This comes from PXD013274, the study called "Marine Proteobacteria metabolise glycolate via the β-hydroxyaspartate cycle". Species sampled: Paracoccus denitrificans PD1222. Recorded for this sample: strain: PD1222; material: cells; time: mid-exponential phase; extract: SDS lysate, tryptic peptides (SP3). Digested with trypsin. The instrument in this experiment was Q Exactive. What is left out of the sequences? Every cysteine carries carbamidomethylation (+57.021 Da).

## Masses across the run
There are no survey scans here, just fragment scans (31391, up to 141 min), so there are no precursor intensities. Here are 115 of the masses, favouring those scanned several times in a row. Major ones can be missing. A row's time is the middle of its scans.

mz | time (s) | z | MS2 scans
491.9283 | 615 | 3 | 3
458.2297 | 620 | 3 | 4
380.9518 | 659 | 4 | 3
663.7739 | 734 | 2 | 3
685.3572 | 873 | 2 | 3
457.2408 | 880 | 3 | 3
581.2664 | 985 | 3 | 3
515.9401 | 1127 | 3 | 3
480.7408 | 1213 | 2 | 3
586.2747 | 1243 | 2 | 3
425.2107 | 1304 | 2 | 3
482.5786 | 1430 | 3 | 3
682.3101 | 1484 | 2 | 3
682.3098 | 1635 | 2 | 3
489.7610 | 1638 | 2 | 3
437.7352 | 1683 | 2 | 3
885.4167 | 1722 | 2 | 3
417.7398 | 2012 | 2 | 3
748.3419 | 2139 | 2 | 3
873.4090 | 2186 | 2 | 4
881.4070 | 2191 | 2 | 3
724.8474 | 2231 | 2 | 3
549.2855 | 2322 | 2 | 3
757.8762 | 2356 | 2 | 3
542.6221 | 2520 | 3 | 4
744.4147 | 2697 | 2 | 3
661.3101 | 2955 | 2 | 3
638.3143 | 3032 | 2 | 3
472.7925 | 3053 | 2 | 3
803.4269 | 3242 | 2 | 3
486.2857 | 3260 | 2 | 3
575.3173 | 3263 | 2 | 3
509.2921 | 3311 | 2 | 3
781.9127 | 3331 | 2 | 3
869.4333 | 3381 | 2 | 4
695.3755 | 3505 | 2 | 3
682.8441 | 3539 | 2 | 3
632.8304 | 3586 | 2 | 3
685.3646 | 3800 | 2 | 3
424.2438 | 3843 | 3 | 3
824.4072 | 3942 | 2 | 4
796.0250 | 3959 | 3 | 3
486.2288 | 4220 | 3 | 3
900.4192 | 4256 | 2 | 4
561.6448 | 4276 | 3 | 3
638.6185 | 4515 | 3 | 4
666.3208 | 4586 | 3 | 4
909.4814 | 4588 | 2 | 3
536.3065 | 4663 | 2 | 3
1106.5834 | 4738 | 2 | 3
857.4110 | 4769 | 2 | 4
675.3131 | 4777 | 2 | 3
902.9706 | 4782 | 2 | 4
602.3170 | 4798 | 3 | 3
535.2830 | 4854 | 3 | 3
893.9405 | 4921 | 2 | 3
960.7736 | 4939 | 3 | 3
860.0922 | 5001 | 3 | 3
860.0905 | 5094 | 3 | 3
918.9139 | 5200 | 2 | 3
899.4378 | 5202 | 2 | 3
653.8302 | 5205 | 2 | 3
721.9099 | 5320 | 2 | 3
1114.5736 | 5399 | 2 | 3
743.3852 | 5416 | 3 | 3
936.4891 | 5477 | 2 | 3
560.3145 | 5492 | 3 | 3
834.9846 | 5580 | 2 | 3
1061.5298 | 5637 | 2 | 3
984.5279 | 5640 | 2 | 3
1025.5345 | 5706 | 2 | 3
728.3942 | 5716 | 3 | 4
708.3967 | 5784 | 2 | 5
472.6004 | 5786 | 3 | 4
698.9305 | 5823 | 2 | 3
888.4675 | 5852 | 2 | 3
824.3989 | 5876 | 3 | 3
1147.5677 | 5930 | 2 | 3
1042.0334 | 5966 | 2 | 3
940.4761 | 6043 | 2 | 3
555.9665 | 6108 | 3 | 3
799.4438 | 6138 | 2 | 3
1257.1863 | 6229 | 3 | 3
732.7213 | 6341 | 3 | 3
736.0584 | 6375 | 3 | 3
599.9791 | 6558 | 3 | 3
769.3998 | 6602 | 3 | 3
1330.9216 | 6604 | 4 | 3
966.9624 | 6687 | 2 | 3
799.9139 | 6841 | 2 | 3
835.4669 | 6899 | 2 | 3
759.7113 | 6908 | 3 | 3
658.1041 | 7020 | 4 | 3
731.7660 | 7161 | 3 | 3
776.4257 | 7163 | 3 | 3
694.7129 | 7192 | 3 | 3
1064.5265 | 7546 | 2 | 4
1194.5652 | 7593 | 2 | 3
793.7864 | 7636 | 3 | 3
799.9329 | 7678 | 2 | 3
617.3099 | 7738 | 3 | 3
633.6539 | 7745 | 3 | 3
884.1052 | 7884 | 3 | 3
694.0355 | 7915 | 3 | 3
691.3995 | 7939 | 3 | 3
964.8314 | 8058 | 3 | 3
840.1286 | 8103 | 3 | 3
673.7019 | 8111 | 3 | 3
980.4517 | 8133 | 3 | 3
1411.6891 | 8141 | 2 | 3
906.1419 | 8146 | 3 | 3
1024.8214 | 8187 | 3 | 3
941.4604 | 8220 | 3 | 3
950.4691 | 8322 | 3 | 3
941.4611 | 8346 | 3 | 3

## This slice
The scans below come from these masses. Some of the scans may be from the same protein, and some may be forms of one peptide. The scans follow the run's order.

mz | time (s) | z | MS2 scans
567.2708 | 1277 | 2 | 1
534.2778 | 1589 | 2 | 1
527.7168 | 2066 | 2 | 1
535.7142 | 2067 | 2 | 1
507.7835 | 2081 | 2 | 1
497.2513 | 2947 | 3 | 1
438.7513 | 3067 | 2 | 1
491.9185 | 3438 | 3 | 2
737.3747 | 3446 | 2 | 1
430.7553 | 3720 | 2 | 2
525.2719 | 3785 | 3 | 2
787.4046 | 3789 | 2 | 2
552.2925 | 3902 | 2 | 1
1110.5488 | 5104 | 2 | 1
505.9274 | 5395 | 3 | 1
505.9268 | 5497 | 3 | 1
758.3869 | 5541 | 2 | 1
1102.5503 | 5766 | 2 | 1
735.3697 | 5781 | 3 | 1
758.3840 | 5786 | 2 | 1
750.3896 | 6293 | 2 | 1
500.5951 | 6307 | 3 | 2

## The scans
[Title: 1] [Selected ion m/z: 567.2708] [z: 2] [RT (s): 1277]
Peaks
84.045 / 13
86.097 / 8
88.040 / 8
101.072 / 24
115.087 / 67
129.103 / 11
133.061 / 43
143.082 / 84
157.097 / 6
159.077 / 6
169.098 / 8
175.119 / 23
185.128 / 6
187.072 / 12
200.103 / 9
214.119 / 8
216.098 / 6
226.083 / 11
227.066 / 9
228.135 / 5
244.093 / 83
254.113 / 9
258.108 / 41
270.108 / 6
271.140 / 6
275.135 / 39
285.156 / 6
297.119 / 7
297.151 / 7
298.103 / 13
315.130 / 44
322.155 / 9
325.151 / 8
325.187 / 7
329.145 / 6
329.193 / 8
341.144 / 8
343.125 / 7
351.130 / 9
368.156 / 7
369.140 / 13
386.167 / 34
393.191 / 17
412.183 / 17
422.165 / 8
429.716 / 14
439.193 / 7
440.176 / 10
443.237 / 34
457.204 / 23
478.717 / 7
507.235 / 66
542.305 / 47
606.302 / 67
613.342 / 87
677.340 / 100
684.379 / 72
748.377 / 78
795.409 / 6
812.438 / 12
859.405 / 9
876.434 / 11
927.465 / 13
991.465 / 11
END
Sequences that fit:
1. AADQAAVNAM[Oxidation]R, secure
From: Fructose-1,6-bisphosphatase (Pden_1876, A1B377)
Ions assigned:
mz,ion
677.340,y(6)+
613.342,y(6)-CH4SO+
143.082,b(2)+
244.093,int. DQ
748.377,y(7)+
684.379,y(7)-CH4SO+
606.302,y(5)+
115.087,a(2)+
507.235,y(4)+
542.305,y(5)-CH4SO+
315.130,int. ADQ
258.108,b(3)+
443.237,y(4)-CH4SO+
386.167,b(4)+
101.072,imm(Q)
175.119,y(1)+
457.204,b(5)+
393.191,y(3)+
369.140,b(4)-NH3+
84.045,imm(Q-NH3)
927.465,y(9)-CH4SO+
812.438,y(8)-CH4SO+
187.072,int. AD
991.465,y(9)+
876.434,y(8)+
440.176,b(5)-NH3+
200.103,int. QA
859.405,y(8)-NH3+
322.155,y(2)+
329.193,y(3)-CH4SO+
214.119,int. VN
88.040,imm(D)
368.156,b(4)-H2O+
439.193,b(5)-H2O+
271.140,int. QAA
285.156,int. AVN
159.077,int. AD-CO
216.098,int. DQ-CO

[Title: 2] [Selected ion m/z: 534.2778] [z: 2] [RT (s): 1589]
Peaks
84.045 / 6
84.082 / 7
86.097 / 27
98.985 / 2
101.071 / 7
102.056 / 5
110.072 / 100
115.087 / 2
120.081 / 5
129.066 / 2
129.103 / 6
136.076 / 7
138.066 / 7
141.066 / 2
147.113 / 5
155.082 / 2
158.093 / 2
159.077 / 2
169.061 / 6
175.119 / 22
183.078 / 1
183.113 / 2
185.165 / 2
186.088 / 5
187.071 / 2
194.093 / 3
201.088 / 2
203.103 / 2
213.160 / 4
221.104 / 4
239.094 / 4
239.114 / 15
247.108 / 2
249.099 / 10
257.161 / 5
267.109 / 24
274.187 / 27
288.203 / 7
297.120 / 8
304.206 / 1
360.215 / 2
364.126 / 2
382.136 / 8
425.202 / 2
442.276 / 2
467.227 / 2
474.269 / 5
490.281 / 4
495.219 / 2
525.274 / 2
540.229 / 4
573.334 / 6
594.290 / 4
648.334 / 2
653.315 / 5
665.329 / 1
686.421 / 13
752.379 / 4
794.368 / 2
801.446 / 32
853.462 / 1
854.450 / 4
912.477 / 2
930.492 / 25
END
Sequences that fit:
1. HEDLVAEVR, secure
From: Fructose-1,6-bisphosphatase (Pden_1876, A1B377)
Ions assigned:
mz,ion
110.072,imm(H)
801.446,y(7)+
274.187,y(2)+
86.097,imm(L/I)
930.492,y(8)+
267.109,b(2)+
175.119,y(1)+
239.114,a(2)+
686.421,y(6)+
249.099,b(2)-H2O+
382.136,b(3)+
84.045,imm(E-H2O)
573.334,y(5)+
474.269,y(4)+
102.056,imm(E)
257.161,y(2)-NH3+
213.160,int. LV
594.290,b(5)+
495.219,b(4)+
794.368,b(7)+
185.165,int. LV-CO
158.093,y(1)-NH3+
467.227,a(4)+
201.088,int. AE
364.126,b(3)-H2O+
912.477,y(8)-H2O+
525.274,prec-H2O++
665.329,b(6)+
183.078,int. AE-H2O
Likely interfering peptide: EGQVLDYDK, charge 2, m/z 533.75; its peaks: y(1)+ 147.113, b(2)+ 187.071, y(3)+ 425.202, y(4)+ 540.229, y(5)+ 653.315, y(6)+ 752.379

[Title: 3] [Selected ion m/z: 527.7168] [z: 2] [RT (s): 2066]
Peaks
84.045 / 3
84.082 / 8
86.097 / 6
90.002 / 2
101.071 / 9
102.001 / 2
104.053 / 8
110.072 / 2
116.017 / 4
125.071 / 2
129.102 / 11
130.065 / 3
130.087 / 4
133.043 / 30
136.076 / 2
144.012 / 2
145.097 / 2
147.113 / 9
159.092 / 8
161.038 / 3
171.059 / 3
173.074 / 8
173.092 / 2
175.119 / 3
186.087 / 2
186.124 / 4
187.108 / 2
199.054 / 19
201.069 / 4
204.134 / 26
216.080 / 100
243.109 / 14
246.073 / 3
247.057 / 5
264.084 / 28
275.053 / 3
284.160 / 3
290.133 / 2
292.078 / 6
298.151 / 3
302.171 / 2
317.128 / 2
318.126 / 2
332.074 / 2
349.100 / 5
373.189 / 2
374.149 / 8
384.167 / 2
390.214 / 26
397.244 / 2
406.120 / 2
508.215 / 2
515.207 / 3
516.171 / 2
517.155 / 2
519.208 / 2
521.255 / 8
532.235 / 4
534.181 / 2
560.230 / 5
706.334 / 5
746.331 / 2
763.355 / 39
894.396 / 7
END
Sequences that fit:
1. CMGGQMWGK, secure
From: Fructose-1,6-bisphosphatase (Pden_1876, A1B377)
Ions assigned:
mz,ion
763.355,y(7)+
133.043,a(1)+
264.084,a(2)+
204.134,y(2)+
390.214,y(3)+
243.109,int. GGQ
129.102,y(1)-H2O+
147.113,y(1)+
101.071,imm(Q)
521.255,y(4)+
374.149,int. MGGQ
84.082,imm(K-NH3)
104.053,imm(M)
159.092,imm(W)
894.396,y(8)+
292.078,b(2)+
706.334,y(6)+
349.100,b(3)+
130.087,y(1)-NH3+
186.124,y(2)-H2O+
84.045,imm(Q-NH3)
534.181,b(5)+
517.155,b(5)-NH3+
318.126,int. MW
373.189,y(3)-NH3+
519.208,prec-NH3++
186.087,int. GQ
516.171,b(5)-H2O+
290.133,int. MW-CO
746.331,y(7)-NH3+
187.108,y(2)-NH3+
406.120,b(4)+
317.128,int. GQM

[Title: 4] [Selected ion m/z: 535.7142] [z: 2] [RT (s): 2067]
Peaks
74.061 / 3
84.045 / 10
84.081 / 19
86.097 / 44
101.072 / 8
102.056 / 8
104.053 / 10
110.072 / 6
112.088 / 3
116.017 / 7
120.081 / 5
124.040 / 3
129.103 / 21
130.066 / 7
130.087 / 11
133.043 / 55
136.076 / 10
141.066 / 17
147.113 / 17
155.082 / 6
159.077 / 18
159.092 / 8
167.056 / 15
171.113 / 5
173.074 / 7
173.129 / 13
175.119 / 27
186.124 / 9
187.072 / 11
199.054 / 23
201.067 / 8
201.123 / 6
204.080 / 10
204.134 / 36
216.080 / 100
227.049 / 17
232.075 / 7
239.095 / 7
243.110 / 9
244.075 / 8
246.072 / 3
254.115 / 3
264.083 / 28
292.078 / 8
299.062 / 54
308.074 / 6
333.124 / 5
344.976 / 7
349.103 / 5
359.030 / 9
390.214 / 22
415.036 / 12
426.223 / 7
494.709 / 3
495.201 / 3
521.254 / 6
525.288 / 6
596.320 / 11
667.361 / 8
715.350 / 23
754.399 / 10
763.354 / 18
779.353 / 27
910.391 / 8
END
Against scan 3, this peptide measures about 15.99 Da heavier. The peaks in common include that scan's y(1)+, y(2)+, y(3)+, y(4)+ and y(7)+. Moved by the same mass: scan 3's b(2)+ to 308.074, y(8)+ to 910.391.
Sequences that fit:
1. CM[Oxidation]GGQMWGK, favoured
2. CMGGQM[Oxidation]WGK, outside chance
The site of the modification is ambiguous.
From: Fructose-1,6-bisphosphatase (Pden_1876, A1B377)
Ions assigned for the leading candidate:
mz,ion
133.043,a(1)+
204.134,y(2)+
390.214,y(3)+
129.103,y(1)-H2O+
84.081,imm(K-NH3)
763.354,y(7)+
147.113,y(1)+
130.087,y(1)-NH3+
104.053,imm(M)
84.045,imm(Q-NH3)
243.110,int. GGQ
186.124,y(2)-H2O+
244.075,b(2)-CH4SO+
159.092,imm(W)
910.391,y(8)+
101.072,imm(Q)
521.254,y(4)+
308.074,b(2)+

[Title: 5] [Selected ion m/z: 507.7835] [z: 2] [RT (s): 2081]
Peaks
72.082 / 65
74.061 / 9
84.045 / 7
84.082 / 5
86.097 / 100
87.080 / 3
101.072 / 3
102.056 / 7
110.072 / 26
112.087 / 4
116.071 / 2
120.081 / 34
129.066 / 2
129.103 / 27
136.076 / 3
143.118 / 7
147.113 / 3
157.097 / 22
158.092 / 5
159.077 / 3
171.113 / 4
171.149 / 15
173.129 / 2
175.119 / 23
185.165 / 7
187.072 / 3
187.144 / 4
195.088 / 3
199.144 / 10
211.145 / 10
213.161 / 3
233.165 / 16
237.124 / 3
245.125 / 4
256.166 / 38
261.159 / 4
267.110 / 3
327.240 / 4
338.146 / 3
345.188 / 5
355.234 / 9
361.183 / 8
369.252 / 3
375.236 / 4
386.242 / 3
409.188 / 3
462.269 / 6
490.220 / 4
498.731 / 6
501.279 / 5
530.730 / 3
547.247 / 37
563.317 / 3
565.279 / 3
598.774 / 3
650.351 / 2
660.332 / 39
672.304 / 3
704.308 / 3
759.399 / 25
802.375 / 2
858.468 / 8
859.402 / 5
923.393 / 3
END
Sequences that fit:
1. GVVVIGEGER, secure
From: Fructose-1,6-bisphosphatase (Pden_1876, A1B377)
Ions assigned:
mz,ion
86.097,imm(L/I)
72.082,imm(V)
660.332,y(6)+
256.166,b(3)+
547.247,y(5)+
129.103,a(2)+
759.399,y(7)+
175.119,y(1)+
157.097,b(2)+
171.149,int. VV-CO
199.144,int. VV
355.234,b(4)+
858.468,y(8)+
361.183,y(3)+
102.056,imm(E)
185.165,int. VI-CO
143.118,int. IG-CO
84.045,imm(E-H2O)
158.092,y(1)-NH3+
171.113,int. IG
327.240,a(4)+
112.087,imm(R-NH3)
213.161,int. VI
369.252,int. VVIG
187.072,int. GE
159.077,int. GE-CO

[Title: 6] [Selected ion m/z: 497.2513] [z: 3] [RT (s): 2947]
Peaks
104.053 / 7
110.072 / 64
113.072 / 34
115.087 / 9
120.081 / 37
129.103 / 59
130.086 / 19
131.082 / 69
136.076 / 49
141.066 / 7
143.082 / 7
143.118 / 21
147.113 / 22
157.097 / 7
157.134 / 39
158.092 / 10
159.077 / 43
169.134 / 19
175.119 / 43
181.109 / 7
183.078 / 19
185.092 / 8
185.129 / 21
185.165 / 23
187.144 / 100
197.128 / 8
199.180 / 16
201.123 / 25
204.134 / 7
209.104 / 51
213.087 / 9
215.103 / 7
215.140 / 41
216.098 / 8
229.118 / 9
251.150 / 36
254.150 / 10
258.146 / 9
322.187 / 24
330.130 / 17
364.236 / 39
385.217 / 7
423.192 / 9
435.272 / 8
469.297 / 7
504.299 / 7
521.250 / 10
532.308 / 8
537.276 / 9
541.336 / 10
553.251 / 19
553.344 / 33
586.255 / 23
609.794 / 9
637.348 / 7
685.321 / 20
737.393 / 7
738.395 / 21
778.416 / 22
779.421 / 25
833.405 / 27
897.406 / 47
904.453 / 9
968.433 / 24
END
Sequences that fit:
1. GTLLHAPDVYM[Oxidation]EK, secure
From: Fructose-1,6-bisphosphatase (Pden_1876, A1B377)
Ions assigned:
mz,ion
131.082,a(2)+
110.072,imm(H)
129.103,y(1)-H2O+
136.076,imm(Y)
897.406,y(7)+
159.077,b(2)+
364.236,int. LLH
833.405,y(7)-CH4SO+
322.187,int. LHA
968.433,y(8)+
586.255,y(4)+
147.113,y(1)+
685.321,y(5)+
553.251,y(9)++
130.086,y(1)-NH3+
521.250,y(9)-CH4SO++
254.150,b(3)-H2O+
258.146,y(2)-H2O+
609.794,y(10)++
423.192,y(3)+
435.272,int. LLHA
504.299,b(5)-H2O+
104.053,imm(M)
141.066,b(2)-H2O+

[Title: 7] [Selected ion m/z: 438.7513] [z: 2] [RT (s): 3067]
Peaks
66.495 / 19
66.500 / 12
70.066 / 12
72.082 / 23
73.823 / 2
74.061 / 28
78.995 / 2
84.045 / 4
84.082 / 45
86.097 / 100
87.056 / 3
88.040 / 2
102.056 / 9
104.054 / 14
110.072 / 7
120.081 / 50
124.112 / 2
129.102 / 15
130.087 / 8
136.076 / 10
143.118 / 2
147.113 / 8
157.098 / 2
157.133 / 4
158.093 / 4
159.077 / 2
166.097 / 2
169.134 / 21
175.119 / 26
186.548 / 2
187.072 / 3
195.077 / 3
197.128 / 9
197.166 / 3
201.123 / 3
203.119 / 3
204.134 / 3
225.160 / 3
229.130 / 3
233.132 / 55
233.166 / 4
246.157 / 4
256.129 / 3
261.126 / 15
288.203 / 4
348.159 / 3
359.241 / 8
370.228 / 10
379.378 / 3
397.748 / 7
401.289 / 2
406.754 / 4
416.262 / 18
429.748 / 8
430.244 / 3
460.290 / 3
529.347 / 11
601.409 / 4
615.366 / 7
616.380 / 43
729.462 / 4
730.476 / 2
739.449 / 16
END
Sequences that fit:
1. M[Oxidation]LSLGLAR, secure
From: Fructose-1,6-bisphosphatase (Pden_1876, A1B377)
Ions assigned:
mz,ion
86.097,imm(L/I)
233.132,a(2)+
616.380,y(6)+
175.119,y(1)+
416.262,y(4)+
261.126,b(2)+
104.054,imm(M)
529.347,y(5)+
197.128,b(2)-CH4SO+
429.748,prec-H2O++
359.241,y(3)+
729.462,y(7)+
406.754,prec-CH4SO++
246.157,y(2)+
158.093,y(1)-NH3+
430.244,prec-NH3++
201.123,int. LS
229.130,y(2)-NH3+
348.159,b(3)+

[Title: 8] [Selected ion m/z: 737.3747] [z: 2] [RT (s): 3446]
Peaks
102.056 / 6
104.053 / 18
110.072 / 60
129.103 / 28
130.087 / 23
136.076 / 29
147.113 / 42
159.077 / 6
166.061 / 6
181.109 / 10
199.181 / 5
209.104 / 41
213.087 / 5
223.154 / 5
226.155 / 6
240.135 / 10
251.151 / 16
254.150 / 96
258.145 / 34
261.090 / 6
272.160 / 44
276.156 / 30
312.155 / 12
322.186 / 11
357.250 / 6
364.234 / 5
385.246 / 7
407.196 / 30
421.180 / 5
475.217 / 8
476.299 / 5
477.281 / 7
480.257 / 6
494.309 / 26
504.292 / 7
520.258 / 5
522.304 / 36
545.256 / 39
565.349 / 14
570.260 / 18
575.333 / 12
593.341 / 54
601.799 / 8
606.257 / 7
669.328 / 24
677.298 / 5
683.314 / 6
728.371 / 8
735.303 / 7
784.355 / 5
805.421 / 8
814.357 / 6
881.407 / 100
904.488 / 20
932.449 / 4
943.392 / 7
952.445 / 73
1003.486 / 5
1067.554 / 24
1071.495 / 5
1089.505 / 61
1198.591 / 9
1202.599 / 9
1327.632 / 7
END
Compared with scan 6, this peptide measures about 16.00 Da lighter. The peaks in common include that scan's b(2)+ and y(1)+. Moved by the same mass: scan 6's y(3)+ to 407.196, y(4)+ to 570.260, y(5)+ to 669.328, y(7)+ to 881.407, y(8)+ to 952.445.
Sequences that fit:
1. GTLLHAPDVYMEK, secure
From: Fructose-1,6-bisphosphatase (Pden_1876, A1B377)
Ions assigned:
mz,ion
881.407,y(7)+
254.150,b(3)-H2O+
952.445,y(8)+
1089.505,y(9)+
110.072,imm(H)
593.341,b(6)+
272.160,b(3)+
147.113,y(1)+
209.104,int. HA
545.256,y(9)++
522.304,b(5)+
258.145,y(2)-H2O+
407.196,y(3)+
276.156,y(2)+
136.076,imm(Y)
129.103,y(1)-H2O+
494.309,a(5)+
669.328,y(5)+
1067.554,b(10)+
130.087,y(1)-NH3+
904.488,b(9)+
570.260,y(4)+
104.053,imm(M)
251.151,int. LH
565.349,a(6)+
575.333,b(6)-H2O+
312.155,int. PDV
322.186,int. LHA
181.109,int. HA-CO
1202.599,y(10)+
1198.591,b(11)+
475.217,int. PDVY
805.421,b(8)+
601.799,y(10)++
728.371,prec-H2O++
504.292,b(5)-H2O+
385.246,b(4)+
735.303,int. PDVYME
606.257,int. PDVYM
1327.632,b(12)+
357.250,a(4)+
159.077,b(2)+
261.090,int. ME
102.056,imm(E)
223.154,int. LH-CO
421.180,int. HAPD
364.234,int. LLH
1071.495,y(9)-H2O+
213.087,int. PD
784.355,y(6)+

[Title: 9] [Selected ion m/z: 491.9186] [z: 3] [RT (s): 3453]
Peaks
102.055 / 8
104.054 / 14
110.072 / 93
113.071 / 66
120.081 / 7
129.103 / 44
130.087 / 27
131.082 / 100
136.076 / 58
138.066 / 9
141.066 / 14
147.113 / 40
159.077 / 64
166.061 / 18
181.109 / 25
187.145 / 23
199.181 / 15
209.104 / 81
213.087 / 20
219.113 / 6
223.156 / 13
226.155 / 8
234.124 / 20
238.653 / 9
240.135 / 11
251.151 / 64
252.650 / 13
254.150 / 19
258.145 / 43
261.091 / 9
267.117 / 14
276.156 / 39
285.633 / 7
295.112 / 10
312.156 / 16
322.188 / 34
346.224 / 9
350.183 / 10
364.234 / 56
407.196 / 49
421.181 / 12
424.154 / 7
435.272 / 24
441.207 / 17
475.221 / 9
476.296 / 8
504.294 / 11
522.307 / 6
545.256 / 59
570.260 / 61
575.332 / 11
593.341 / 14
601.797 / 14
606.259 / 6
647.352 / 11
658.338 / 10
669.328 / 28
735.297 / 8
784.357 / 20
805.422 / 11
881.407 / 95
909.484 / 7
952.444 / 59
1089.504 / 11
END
The same neutral mass as scan 8, at another charge and at about the same time. Recurring here: that scan's y(4)+, y(5)+, y(6)+, y(7)+, y(8)+, y(9)+, y(9)++ and y(10)++.
Sequences that fit:
1. GTLLHAPDVYMEK, secure
From: Fructose-1,6-bisphosphatase (Pden_1876, A1B377)
Ions assigned:
mz,ion
131.082,a(2)+
881.407,y(7)+
110.072,imm(H)
209.104,int. HA
159.077,b(2)+
251.151,int. LH
570.260,y(4)+
952.444,y(8)+
545.256,y(9)++
136.076,imm(Y)
364.234,int. LLH
407.196,y(3)+
129.103,y(1)-H2O+
258.145,y(2)-H2O+
147.113,y(1)+
276.156,y(2)+
322.188,int. LHA
669.328,y(5)+
130.087,y(1)-NH3+
181.109,int. HA-CO
435.272,int. LLHA
213.087,int. PD
784.357,y(6)+
254.150,b(3)-H2O+
441.207,y(7)++
312.156,int. PDV
104.054,imm(M)
141.066,b(2)-H2O+
593.341,b(6)+
267.117,int. YM-CO
601.797,y(10)++
223.156,int. LH-CO
252.650,b(5)-H2O++
421.181,int. HAPD
805.422,b(8)+
1089.504,y(9)+
504.294,b(5)-H2O+
575.332,b(6)-H2O+
295.112,int. YM
658.338,y(11)++
475.221,int. PDVY
261.091,int. ME
102.055,imm(E)
735.297,int. PDVYME
285.633,y(4)++
424.154,int. YME
606.259,int. PDVYM
522.307,b(5)+

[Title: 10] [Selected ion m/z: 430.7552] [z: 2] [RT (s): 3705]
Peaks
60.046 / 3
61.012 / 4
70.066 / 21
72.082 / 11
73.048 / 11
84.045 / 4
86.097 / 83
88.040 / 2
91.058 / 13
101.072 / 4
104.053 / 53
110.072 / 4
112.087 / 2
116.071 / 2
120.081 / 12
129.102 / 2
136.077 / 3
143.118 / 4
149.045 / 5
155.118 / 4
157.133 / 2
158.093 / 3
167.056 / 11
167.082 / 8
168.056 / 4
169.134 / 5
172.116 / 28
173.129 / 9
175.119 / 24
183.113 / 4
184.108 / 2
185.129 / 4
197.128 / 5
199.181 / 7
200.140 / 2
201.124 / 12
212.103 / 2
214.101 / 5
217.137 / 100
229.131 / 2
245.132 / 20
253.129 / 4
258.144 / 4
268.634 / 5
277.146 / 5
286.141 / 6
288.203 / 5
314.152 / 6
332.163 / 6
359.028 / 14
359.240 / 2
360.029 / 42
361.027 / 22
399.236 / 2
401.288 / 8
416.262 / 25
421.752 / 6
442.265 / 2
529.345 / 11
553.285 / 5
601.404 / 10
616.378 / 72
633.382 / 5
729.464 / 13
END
Compared with scan 7, the neutral mass is about 15.99 Da lighter. The peaks in common include scan 7's y(1)+, y(3)+, y(4)+, y(5)+, y(6)+ and y(7)+. Moved by the same mass: scan 7's b(2)+ to 245.132, b(3)+ to 332.163.
Sequences that fit:
1. MLSLGLAR, secure
From: Fructose-1,6-bisphosphatase (Pden_1876, A1B377)
Ions assigned:
mz,ion
217.137,a(2)+
86.097,imm(L/I)
616.378,y(6)+
104.053,imm(M)
416.262,y(4)+
175.119,y(1)+
245.132,b(2)+
729.464,y(7)+
201.124,int. LS
529.345,y(5)+
173.129,int. LS-CO
314.152,b(3)-H2O+
421.752,prec-H2O++
332.163,b(3)+
185.129,int. LA
183.113,int. LS-H2O
258.144,int. SLG
60.046,imm(S)
158.093,y(1)-NH3+
399.236,y(4)-NH3+
229.131,y(2)-NH3+
359.240,y(3)+
157.133,int. LA-CO
112.087,imm(R-NH3)

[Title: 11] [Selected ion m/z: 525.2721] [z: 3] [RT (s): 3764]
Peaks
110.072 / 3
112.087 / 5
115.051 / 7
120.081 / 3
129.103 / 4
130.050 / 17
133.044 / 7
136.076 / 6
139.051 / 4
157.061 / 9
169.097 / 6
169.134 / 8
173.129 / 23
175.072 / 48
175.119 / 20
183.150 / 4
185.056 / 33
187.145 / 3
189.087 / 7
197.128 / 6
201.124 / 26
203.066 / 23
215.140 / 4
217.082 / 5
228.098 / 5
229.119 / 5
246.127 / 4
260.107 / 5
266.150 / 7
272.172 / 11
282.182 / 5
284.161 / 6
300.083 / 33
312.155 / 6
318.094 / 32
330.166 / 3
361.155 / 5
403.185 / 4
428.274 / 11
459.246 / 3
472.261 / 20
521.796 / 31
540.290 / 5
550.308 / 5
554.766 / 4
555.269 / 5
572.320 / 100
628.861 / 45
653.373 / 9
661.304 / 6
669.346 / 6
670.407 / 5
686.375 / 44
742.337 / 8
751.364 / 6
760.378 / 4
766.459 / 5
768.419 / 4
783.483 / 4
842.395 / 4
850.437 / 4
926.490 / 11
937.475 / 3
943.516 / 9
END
Sequences that fit:
1. DSDITVCILERPR, secure
From: Fructose-1,6-bisphosphatase (Pden_1876, A1B377)
Ions assigned:
mz,ion
572.320,y(9)++
175.072,a(2)+
628.861,y(10)++
686.375,y(11)++
300.083,b(3)-H2O+
185.056,b(2)-H2O+
318.094,b(3)+
521.796,y(8)++
201.124,int. TV
173.129,int. TV-CO
203.066,b(2)+
472.261,y(7)++
175.119,y(1)+
428.274,y(3)+
926.490,y(7)-NH3+
272.172,y(2)+
653.373,y(5)-NH3+
943.516,y(7)+
133.044,imm(C(cam))
312.155,int. DIT-H2O
197.128,int. IT-H2O
260.107,int. VC
670.407,y(5)+
766.459,y(6)-NH3+
540.290,y(4)-NH3+
112.087,imm(R-NH3)
229.119,int. DI
361.155,int. TVC
215.140,int. IT
783.483,y(6)+
330.166,int. DIT
187.145,int. IT-CO

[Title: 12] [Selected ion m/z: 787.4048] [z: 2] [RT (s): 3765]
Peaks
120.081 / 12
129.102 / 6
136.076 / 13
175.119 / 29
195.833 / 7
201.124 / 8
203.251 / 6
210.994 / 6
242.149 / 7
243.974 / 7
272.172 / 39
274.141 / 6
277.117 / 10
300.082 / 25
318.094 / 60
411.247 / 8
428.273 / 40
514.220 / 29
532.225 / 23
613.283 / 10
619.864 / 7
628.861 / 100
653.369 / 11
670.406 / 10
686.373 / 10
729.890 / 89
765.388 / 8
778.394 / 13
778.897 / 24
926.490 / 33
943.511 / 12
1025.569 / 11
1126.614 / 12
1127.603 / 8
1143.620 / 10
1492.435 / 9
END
The same neutral mass as scan 11, at another charge and at about the same time. Shared peaks include scan 11's b(3)+, y(1)+, y(2)+, y(3)+, y(5)+, y(7)+, y(10)++ and y(11)++.
Sequences that fit:
1. DSDITVCILERPR, secure
From: Fructose-1,6-bisphosphatase (Pden_1876, A1B377)
Ions assigned:
mz,ion
628.861,y(10)++
729.890,y(12)++
318.094,b(3)+
428.273,y(3)+
272.172,y(2)+
926.490,y(7)-NH3+
514.220,b(5)-H2O+
175.119,y(1)+
300.082,b(3)-H2O+
778.897,prec-NH3++
532.225,b(5)+
778.394,prec-H2O++
1126.614,y(9)-NH3+
943.511,y(7)+
653.369,y(5)-NH3+
670.406,y(5)+
686.373,y(11)++
1143.620,y(9)+
613.283,b(6)-H2O+
201.124,int. TV
411.247,y(3)-NH3+

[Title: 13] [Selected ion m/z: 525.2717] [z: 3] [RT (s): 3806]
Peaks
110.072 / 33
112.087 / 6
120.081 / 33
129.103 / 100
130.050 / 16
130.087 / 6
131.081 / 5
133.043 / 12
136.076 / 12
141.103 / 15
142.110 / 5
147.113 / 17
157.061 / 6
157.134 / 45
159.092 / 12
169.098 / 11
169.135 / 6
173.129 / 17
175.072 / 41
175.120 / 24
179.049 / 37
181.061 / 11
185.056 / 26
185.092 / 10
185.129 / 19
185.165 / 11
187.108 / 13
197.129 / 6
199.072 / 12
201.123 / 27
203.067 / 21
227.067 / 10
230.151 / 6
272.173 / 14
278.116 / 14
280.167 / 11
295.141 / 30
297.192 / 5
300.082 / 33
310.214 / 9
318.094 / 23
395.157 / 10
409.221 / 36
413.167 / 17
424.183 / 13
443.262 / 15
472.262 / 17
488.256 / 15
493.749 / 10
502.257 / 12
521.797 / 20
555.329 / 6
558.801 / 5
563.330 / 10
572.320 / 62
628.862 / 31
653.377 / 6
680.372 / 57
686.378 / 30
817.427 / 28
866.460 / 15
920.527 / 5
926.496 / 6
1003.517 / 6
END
The same precursor as scan 11. The peaks in common include that scan's b(3)+, y(1)+, y(2)+, y(7)++, y(8)++, y(9)++, y(10)++ and y(11)++.
Sequences that fit:
1. DSDITVCILERPR, secure
From: Fructose-1,6-bisphosphatase (Pden_1876, A1B377)
Ions assigned:
mz,ion
572.320,y(9)++
175.072,a(2)+
300.082,b(3)-H2O+
628.862,y(10)++
686.378,y(11)++
185.056,b(2)-H2O+
175.120,y(1)+
318.094,b(3)+
203.067,b(2)+
521.797,y(8)++
472.262,y(7)++
413.167,b(4)-H2O+
272.173,y(2)+
133.043,imm(C(cam))
653.377,y(5)-NH3+
112.087,imm(R-NH3)
926.496,y(7)-NH3+

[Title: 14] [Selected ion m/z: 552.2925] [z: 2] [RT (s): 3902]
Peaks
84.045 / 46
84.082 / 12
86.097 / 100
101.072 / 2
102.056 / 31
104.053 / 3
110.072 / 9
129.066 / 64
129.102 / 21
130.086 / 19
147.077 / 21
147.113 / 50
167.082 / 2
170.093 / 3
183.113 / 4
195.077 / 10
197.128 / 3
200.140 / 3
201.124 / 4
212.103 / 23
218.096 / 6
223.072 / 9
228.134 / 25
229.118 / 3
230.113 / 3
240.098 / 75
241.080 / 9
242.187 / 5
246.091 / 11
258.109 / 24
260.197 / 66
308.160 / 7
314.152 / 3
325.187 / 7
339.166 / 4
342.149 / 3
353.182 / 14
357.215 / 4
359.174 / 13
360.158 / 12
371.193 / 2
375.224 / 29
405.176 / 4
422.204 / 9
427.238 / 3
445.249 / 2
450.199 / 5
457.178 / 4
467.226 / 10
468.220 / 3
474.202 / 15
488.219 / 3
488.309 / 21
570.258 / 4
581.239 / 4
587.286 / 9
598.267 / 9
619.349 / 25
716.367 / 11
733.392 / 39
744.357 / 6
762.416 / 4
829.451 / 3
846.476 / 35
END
Sequences that fit:
1. EQLNMLDIK, secure
From: Fructose-1,6-bisphosphatase (Pden_1876, A1B377)
Ions assigned:
mz,ion
86.097,imm(L/I)
240.098,b(2)-H2O+
260.197,y(2)+
147.113,y(1)+
84.045,imm(E-H2O)
733.392,y(6)+
846.476,y(7)+
102.056,a(1)+
375.224,y(3)+
619.349,y(5)+
228.134,int. LN
258.109,b(2)+
129.102,y(1)-H2O+
488.309,y(4)+
130.086,y(1)-NH3+
474.202,int. NMLD
353.182,b(3)-H2O+
359.174,int. LNM
360.158,int. MLD
84.082,imm(K-NH3)
716.367,y(6)-NH3+
246.091,int. NM
467.226,b(4)-H2O+
241.080,b(2)-NH3+
598.267,b(5)-H2O+
218.096,int. NM-CO
242.187,y(2)-H2O+
201.124,int. LD-CO
357.215,y(3)-H2O+
829.451,y(7)-NH3+
104.053,imm(M)
200.140,int. LN-CO
230.113,a(2)+
229.118,int. LD
371.193,b(3)+
101.072,imm(Q)

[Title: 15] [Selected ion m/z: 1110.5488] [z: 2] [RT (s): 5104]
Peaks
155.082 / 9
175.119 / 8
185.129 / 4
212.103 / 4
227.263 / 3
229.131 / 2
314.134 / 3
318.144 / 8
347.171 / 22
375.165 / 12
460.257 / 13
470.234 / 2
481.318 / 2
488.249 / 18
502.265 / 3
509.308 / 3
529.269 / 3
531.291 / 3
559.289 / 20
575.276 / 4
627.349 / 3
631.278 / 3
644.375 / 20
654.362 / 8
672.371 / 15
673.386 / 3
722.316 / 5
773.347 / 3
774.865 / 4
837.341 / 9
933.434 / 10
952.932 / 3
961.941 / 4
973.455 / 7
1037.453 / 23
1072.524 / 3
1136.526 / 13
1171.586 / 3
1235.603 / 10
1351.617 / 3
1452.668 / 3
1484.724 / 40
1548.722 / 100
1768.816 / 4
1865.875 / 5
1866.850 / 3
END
Sequences that fit:
1. LAIGPGYPTDVVSLDM[Oxidation]SPSER, secure
From: Fructose-1,6-bisphosphatase (Pden_1876, A1B377)
Ions assigned:
mz,ion
1548.722,y(14)+
1484.724,y(14)-CH4SO+
1037.453,y(9)+
644.375,a(7)+
488.249,y(4)+
672.371,b(7)+
1136.526,y(10)+
375.165,int. GPGY
933.434,y(17)++
1235.603,y(11)+
837.341,y(7)+
155.082,int. GP
175.119,y(1)+
654.362,b(7)-H2O+
318.144,int. PGY
973.455,y(9)-CH4SO+
722.316,y(6)+
1865.875,y(17)+
185.129,b(2)+
961.941,y(18)++
575.276,y(5)+
774.865,y(14)++
1768.816,y(16)+
212.103,int. GPG
1072.524,y(10)-CH4SO+
509.308,b(6)+
952.932,y(18)-H2O++
314.134,int. PTD
773.347,y(7)-CH4SO+
470.234,y(4)-H2O+

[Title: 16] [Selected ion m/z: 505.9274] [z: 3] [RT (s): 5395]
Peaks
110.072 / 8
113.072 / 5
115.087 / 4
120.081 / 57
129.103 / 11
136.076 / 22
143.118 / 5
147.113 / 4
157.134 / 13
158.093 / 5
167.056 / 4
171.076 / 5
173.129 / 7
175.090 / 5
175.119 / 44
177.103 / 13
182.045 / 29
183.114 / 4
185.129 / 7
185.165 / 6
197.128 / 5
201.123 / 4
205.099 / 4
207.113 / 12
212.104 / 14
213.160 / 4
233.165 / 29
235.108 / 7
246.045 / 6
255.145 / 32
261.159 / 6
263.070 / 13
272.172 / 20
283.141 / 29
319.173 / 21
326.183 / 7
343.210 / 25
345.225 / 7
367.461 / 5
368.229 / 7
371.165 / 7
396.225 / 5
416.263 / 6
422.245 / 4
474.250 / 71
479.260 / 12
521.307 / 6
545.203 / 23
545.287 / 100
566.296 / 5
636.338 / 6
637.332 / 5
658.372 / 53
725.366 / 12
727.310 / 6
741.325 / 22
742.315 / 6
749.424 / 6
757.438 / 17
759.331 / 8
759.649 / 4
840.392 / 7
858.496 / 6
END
Sequences that fit:
1. DM[Oxidation]PNALTVIAMAPR, secure
From: Fructose-1,6-bisphosphatase (Pden_1876, A1B377)
Ions assigned:
mz,ion
545.287,y(5)+
474.250,y(4)+
658.372,y(6)+
175.119,y(1)+
255.145,y(2)-NH3+
283.141,int. PNA
343.210,y(3)+
545.203,b(5)+
741.325,b(7)-H2O+
272.172,y(2)+
757.438,y(7)+
212.104,int. PN
263.070,b(2)+
157.134,int. AL-CO
759.331,b(7)+
326.183,y(3)-NH3+
173.129,int. TV-CO
840.392,b(8)-H2O+
185.129,int. AL
858.496,y(8)+
742.315,b(7)-NH3+
185.165,int. VI-CO
158.093,y(1)-NH3+
396.225,int. PNAL
201.123,int. TV
183.114,int. TV-H2O
213.160,int. VI

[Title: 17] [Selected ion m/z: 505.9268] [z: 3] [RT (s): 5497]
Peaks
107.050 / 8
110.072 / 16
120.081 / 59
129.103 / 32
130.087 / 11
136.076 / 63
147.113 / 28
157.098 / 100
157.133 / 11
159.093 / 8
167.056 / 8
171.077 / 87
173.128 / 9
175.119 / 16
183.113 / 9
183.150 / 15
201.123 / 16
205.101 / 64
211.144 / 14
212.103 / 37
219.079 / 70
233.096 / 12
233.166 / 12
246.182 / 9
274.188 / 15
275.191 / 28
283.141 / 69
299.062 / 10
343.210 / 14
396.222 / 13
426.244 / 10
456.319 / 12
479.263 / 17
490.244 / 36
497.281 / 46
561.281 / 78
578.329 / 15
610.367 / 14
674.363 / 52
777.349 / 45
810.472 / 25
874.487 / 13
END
Sequences that fit:
1. DMPNALTVIAM[Oxidation]APR, probable
From: Fructose-1,6-bisphosphatase (Pden_1876, A1B377)
Ions assigned:
mz,ion
561.281,y(5)+
219.079,a(2)+
283.141,int. PNA
674.363,y(6)+
497.281,y(5)-CH4SO+
490.244,y(4)+
175.119,y(1)+
610.367,y(6)-CH4SO+
343.210,y(3)+
396.222,int. PNAL
874.487,y(8)+
426.244,y(4)-CH4SO+

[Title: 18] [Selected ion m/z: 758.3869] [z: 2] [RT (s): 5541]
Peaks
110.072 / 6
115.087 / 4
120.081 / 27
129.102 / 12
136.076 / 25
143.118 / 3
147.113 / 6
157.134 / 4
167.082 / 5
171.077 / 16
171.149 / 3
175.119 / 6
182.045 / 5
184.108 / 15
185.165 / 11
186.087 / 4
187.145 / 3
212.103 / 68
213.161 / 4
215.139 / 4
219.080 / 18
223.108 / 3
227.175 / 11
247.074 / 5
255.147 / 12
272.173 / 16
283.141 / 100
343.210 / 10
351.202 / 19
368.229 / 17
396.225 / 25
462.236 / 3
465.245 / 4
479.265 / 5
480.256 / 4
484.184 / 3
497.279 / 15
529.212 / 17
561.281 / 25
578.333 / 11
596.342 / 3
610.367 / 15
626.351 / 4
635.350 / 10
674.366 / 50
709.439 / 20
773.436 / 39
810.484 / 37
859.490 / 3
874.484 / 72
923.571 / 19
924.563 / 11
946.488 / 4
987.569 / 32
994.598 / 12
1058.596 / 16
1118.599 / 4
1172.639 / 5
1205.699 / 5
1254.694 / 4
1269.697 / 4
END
The same neutral mass as scan 17, at another charge. Shared peaks include that scan's y(1)+, y(3)+, y(5)+, y(6)+ and y(8)+.
Sequences that fit:
1. DMPNALTVIAM[Oxidation]APR, secure
From: Fructose-1,6-bisphosphatase (Pden_1876, A1B377)
Ions assigned:
mz,ion
283.141,int. PNA
874.484,y(8)+
674.366,y(6)+
773.436,y(7)+
810.484,y(8)-CH4SO+
987.569,y(9)+
396.225,int. PNAL
561.281,y(5)+
709.439,y(7)-CH4SO+
923.571,y(9)-CH4SO+
219.080,a(2)+
529.212,b(5)+
1058.596,y(10)+
272.173,y(2)+
610.367,y(6)-CH4SO+
994.598,y(10)-CH4SO+
255.147,y(2)-NH3+
635.350,y(12)++
343.210,y(3)+
175.119,y(1)+
1205.699,y(12)-CH4SO+
1172.639,y(11)+
247.074,b(2)+
1269.697,y(12)+
626.351,y(12)-H2O++
596.342,int. PNALTV

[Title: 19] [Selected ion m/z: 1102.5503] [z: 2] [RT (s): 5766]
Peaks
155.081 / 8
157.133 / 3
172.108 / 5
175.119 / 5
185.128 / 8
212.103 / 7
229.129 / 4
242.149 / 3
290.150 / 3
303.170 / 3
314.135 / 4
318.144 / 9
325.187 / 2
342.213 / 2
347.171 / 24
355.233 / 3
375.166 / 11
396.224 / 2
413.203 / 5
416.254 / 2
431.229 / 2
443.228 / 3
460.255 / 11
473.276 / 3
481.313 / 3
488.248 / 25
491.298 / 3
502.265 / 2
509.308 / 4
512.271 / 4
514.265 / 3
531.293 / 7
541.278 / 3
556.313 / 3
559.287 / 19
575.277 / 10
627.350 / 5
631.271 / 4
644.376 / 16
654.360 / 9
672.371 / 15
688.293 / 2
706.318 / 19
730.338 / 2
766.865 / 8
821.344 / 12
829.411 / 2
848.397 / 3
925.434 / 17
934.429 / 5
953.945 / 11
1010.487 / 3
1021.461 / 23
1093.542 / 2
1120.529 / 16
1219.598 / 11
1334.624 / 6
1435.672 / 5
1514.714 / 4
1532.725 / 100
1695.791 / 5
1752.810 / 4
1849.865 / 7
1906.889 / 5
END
Against scan 15, this peptide measures about 16.00 Da lighter. The peaks in common include scan 15's b(2)+, b(6)+, b(7)+, y(1)+, y(4)+ and y(5)+. Moved by the same mass: scan 15's y(6)+ to 706.318, y(7)+ to 821.344, y(9)+ to 1021.461, y(10)+ to 1120.529, y(11)+ to 1219.598.
Sequences that fit:
1. LAIGPGYPTDVVSLDMSPSER, secure
From: Fructose-1,6-bisphosphatase (Pden_1876, A1B377)
Ions assigned:
mz,ion
1532.725,y(14)+
488.248,y(4)+
1021.461,y(9)+
706.318,y(6)+
925.434,y(17)++
1120.529,y(10)+
644.376,a(7)+
672.371,b(7)+
821.344,y(7)+
375.166,int. GPGY
1219.598,y(11)+
953.945,y(18)++
575.277,y(5)+
318.144,int. PGY
654.360,b(7)-H2O+
155.081,int. GP
185.128,b(2)+
766.865,y(14)++
1849.865,y(17)+
212.103,int. GPG
1334.624,y(12)+
934.429,y(8)+
1435.672,y(13)+
1695.791,y(15)+
175.119,y(1)+
1906.889,y(18)+
413.203,int. PTDV
1514.714,y(14)-H2O+
512.271,int. PTDVV
1752.810,y(16)+
509.308,b(6)+
631.271,int. PGYPTD
314.135,int. PTD
157.133,a(2)+
355.233,b(4)+
491.298,b(6)-H2O+
481.313,a(6)+
242.149,int. AIG
848.397,y(15)++
1010.487,y(19)++
1093.542,prec-H2O++
325.187,int. IGPG

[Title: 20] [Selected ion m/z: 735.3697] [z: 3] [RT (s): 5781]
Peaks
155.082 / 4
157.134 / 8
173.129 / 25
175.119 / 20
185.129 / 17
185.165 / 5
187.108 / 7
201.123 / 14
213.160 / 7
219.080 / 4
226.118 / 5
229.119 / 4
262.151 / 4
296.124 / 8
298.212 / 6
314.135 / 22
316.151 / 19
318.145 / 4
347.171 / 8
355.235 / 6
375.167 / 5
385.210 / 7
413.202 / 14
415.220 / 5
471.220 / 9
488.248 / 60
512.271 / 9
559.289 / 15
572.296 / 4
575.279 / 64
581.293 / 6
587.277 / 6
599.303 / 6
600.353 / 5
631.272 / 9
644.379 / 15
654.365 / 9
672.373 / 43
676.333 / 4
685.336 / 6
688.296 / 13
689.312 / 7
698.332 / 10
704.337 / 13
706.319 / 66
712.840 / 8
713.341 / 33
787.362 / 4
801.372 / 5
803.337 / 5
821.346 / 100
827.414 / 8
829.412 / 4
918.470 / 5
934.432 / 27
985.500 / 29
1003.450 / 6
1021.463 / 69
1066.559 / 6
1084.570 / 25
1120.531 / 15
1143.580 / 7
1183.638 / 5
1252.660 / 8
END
Same neutral mass as scan 19, in a different charge state and at about the same time. The peaks in common include that scan's y(1)+, y(4)+, y(5)+, y(6)+, y(7)+, y(8)+, y(9)+ and y(10)+.
Sequences that fit:
1. LAIGPGYPTDVVSLDMSPSER, secure
From: Fructose-1,6-bisphosphatase (Pden_1876, A1B377)
Ions assigned:
mz,ion
821.346,y(7)+
1021.463,y(9)+
706.319,y(6)+
575.279,y(5)+
488.248,y(4)+
672.373,b(7)+
985.500,b(10)+
934.432,y(8)+
1084.570,b(11)+
173.129,int. SL-CO
314.135,int. PTD
175.119,y(1)+
316.151,int. TDV
185.129,b(2)+
644.379,a(7)+
1120.531,y(10)+
413.202,int. PTDV
201.123,int. SL
512.271,int. PTDVV
471.220,y(4)-NH3+
654.365,b(7)-H2O+
631.272,int. PGYPTD
1252.660,b(13)-H2O+
296.124,int. PTD-H2O
157.134,a(2)+
187.108,int. VS
1066.559,b(11)-H2O+
355.235,b(4)+
599.303,int. PTDVVS
1003.450,y(9)-H2O+
298.212,b(3)+
375.167,int. GPGY
415.220,int. TDVV
803.337,y(7)-H2O+
1183.638,b(12)+
318.145,int. PGY
155.082,int. GP
229.119,int. LD
219.080,int. MS

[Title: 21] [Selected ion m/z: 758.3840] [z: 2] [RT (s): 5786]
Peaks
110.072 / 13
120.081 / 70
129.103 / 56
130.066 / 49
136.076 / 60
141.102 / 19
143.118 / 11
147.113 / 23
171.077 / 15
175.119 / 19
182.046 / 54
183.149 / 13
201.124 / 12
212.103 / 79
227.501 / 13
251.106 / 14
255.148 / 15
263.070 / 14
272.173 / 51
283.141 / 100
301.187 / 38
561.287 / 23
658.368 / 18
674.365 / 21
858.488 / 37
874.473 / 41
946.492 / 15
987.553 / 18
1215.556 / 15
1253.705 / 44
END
Sequences that fit:
1. DM[Oxidation]PNALTVIAMAPR, uncertain
2. DMPNALTVIAM[Oxidation]APR, uncertain
The site of the modification is ambiguous.
From: Fructose-1,6-bisphosphatase (Pden_1876, A1B377)
Ions assigned for the leading candidate:
mz,ion
283.141,int. PNA
272.173,y(2)+
1253.705,y(12)+
858.488,y(8)+
175.119,y(1)+
658.368,y(6)+
255.148,y(2)-NH3+
263.070,b(2)+

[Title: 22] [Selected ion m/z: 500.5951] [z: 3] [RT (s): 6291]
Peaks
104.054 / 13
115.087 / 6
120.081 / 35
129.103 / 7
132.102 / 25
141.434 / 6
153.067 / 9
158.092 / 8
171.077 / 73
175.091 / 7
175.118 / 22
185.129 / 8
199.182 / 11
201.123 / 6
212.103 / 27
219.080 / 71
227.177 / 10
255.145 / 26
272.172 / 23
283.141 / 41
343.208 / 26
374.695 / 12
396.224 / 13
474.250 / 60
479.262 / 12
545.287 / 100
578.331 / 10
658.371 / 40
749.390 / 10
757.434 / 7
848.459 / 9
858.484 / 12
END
Compared with scan 17, this peptide measures about 16.00 Da lighter. Shared peaks include that scan's y(1)+ and y(3)+. Shifted by that mass: scan 17's y(4)+ to 474.250, y(5)+ to 545.287, y(6)+ to 658.371, y(8)+ to 858.484.
Sequences that fit:
1. DMPNALTVIAMAPR, secure
From: Fructose-1,6-bisphosphatase (Pden_1876, A1B377)
Ions assigned:
mz,ion
545.287,y(5)+
219.080,a(2)+
474.250,y(4)+
283.141,int. PNA
658.371,y(6)+
212.103,int. PN
255.145,y(2)-NH3+
343.208,y(3)+
272.172,y(2)+
175.118,y(1)+
104.054,imm(M)
396.224,int. PNAL
858.484,y(8)+
185.129,int. AL
158.092,y(1)-NH3+
757.434,y(7)+
201.123,int. TV

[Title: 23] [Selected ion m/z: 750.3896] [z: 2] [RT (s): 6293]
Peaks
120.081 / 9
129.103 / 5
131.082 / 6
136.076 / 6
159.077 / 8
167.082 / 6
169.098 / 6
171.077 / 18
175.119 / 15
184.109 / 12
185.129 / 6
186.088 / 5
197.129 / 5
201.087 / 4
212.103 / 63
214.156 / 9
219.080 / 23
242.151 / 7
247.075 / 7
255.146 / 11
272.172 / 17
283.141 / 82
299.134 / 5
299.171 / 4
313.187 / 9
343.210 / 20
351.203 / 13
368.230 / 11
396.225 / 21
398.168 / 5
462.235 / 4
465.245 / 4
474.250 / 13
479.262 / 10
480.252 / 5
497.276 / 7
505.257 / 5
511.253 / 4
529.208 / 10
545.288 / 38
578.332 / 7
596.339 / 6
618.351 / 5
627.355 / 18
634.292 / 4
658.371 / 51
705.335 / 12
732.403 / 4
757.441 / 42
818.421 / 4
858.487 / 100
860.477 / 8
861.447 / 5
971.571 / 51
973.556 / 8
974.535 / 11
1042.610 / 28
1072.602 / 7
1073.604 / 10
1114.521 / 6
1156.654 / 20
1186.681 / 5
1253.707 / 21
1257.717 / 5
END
The same neutral mass as scan 22, in a different charge state and at about the same time. Recurring here: scan 22's y(1)+, y(2)+, y(3)+, y(4)+, y(5)+, y(6)+, y(7)+ and y(8)+.
Sequences that fit:
1. DMPNALTVIAMAPR, secure
From: Fructose-1,6-bisphosphatase (Pden_1876, A1B377)
Ions assigned:
mz,ion
858.487,y(8)+
283.141,int. PNA
212.103,int. PN
658.371,y(6)+
971.571,y(9)+
757.441,y(7)+
545.288,y(5)+
1042.610,y(10)+
219.080,a(2)+
1253.707,y(12)+
396.225,int. PNAL
1156.654,y(11)+
343.210,y(3)+
627.355,y(12)++
272.172,y(2)+
175.119,y(1)+
474.250,y(4)+
184.109,int. PN-CO
255.146,y(2)-NH3+
529.208,b(5)+
497.276,int. PNALT
247.075,b(2)+
169.098,int. AP
185.129,int. AL
596.339,int. PNALTV
618.351,y(12)-H2O++
186.088,int. NA
299.171,int. NAL

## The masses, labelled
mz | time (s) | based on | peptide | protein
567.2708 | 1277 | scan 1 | AADQAAVNAM[Oxidation]R | Fructose-1,6-bisphosphatase (A1B377)
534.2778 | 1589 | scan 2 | HEDLVAEVR | Fructose-1,6-bisphosphatase (A1B377)
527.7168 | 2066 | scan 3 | CMGGQMWGK | Fructose-1,6-bisphosphatase (A1B377)
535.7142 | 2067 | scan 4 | CM[Oxidation]GGQMWGK (site uncertain) | Fructose-1,6-bisphosphatase (A1B377)
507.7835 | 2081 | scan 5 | GVVVIGEGER | Fructose-1,6-bisphosphatase (A1B377)
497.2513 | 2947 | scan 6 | GTLLHAPDVYM[Oxidation]EK | Fructose-1,6-bisphosphatase (A1B377)
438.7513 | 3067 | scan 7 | M[Oxidation]LSLGLAR | Fructose-1,6-bisphosphatase (A1B377)
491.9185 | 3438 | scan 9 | GTLLHAPDVYMEK | Fructose-1,6-bisphosphatase (A1B377)
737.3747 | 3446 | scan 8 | GTLLHAPDVYMEK | Fructose-1,6-bisphosphatase (A1B377)
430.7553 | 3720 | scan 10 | MLSLGLAR | Fructose-1,6-bisphosphatase (A1B377)
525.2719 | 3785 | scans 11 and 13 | DSDITVCILERPR | Fructose-1,6-bisphosphatase (A1B377)
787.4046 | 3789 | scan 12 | DSDITVCILERPR | Fructose-1,6-bisphosphatase (A1B377)
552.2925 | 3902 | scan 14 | EQLNMLDIK | Fructose-1,6-bisphosphatase (A1B377)
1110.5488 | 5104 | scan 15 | LAIGPGYPTDVVSLDM[Oxidation]SPSER | Fructose-1,6-bisphosphatase (A1B377)
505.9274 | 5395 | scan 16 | DM[Oxidation]PNALTVIAMAPR | Fructose-1,6-bisphosphatase (A1B377)
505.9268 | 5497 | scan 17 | DMPNALTVIAM[Oxidation]APR | Fructose-1,6-bisphosphatase (A1B377)
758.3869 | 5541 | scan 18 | DMPNALTVIAM[Oxidation]APR | Fructose-1,6-bisphosphatase (A1B377)
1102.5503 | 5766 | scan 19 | LAIGPGYPTDVVSLDMSPSER | Fructose-1,6-bisphosphatase (A1B377)
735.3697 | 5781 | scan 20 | LAIGPGYPTDVVSLDMSPSER | Fructose-1,6-bisphosphatase (A1B377)
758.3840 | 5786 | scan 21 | DM[Oxidation]PNALTVIAMAPR (site uncertain) | Fructose-1,6-bisphosphatase (A1B377)
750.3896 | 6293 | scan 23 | DMPNALTVIAMAPR | Fructose-1,6-bisphosphatase (A1B377)
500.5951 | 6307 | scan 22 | DMPNALTVIAMAPR | Fructose-1,6-bisphosphatase (A1B377)

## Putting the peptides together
- Scans 1, 2, 3, 4, 5, 6, 7, 8, 9, 10, 11, 12, 13, 14, 15, 16, 17, 18, 19, 20, 21, 22 and 23: 10 peptides of Fructose-1,6-bisphosphatase (Pden_1876, A1B377). These scans cover residues 11-18, 38-67, 103-150, 162-183 and 232-240 of its 321 residues.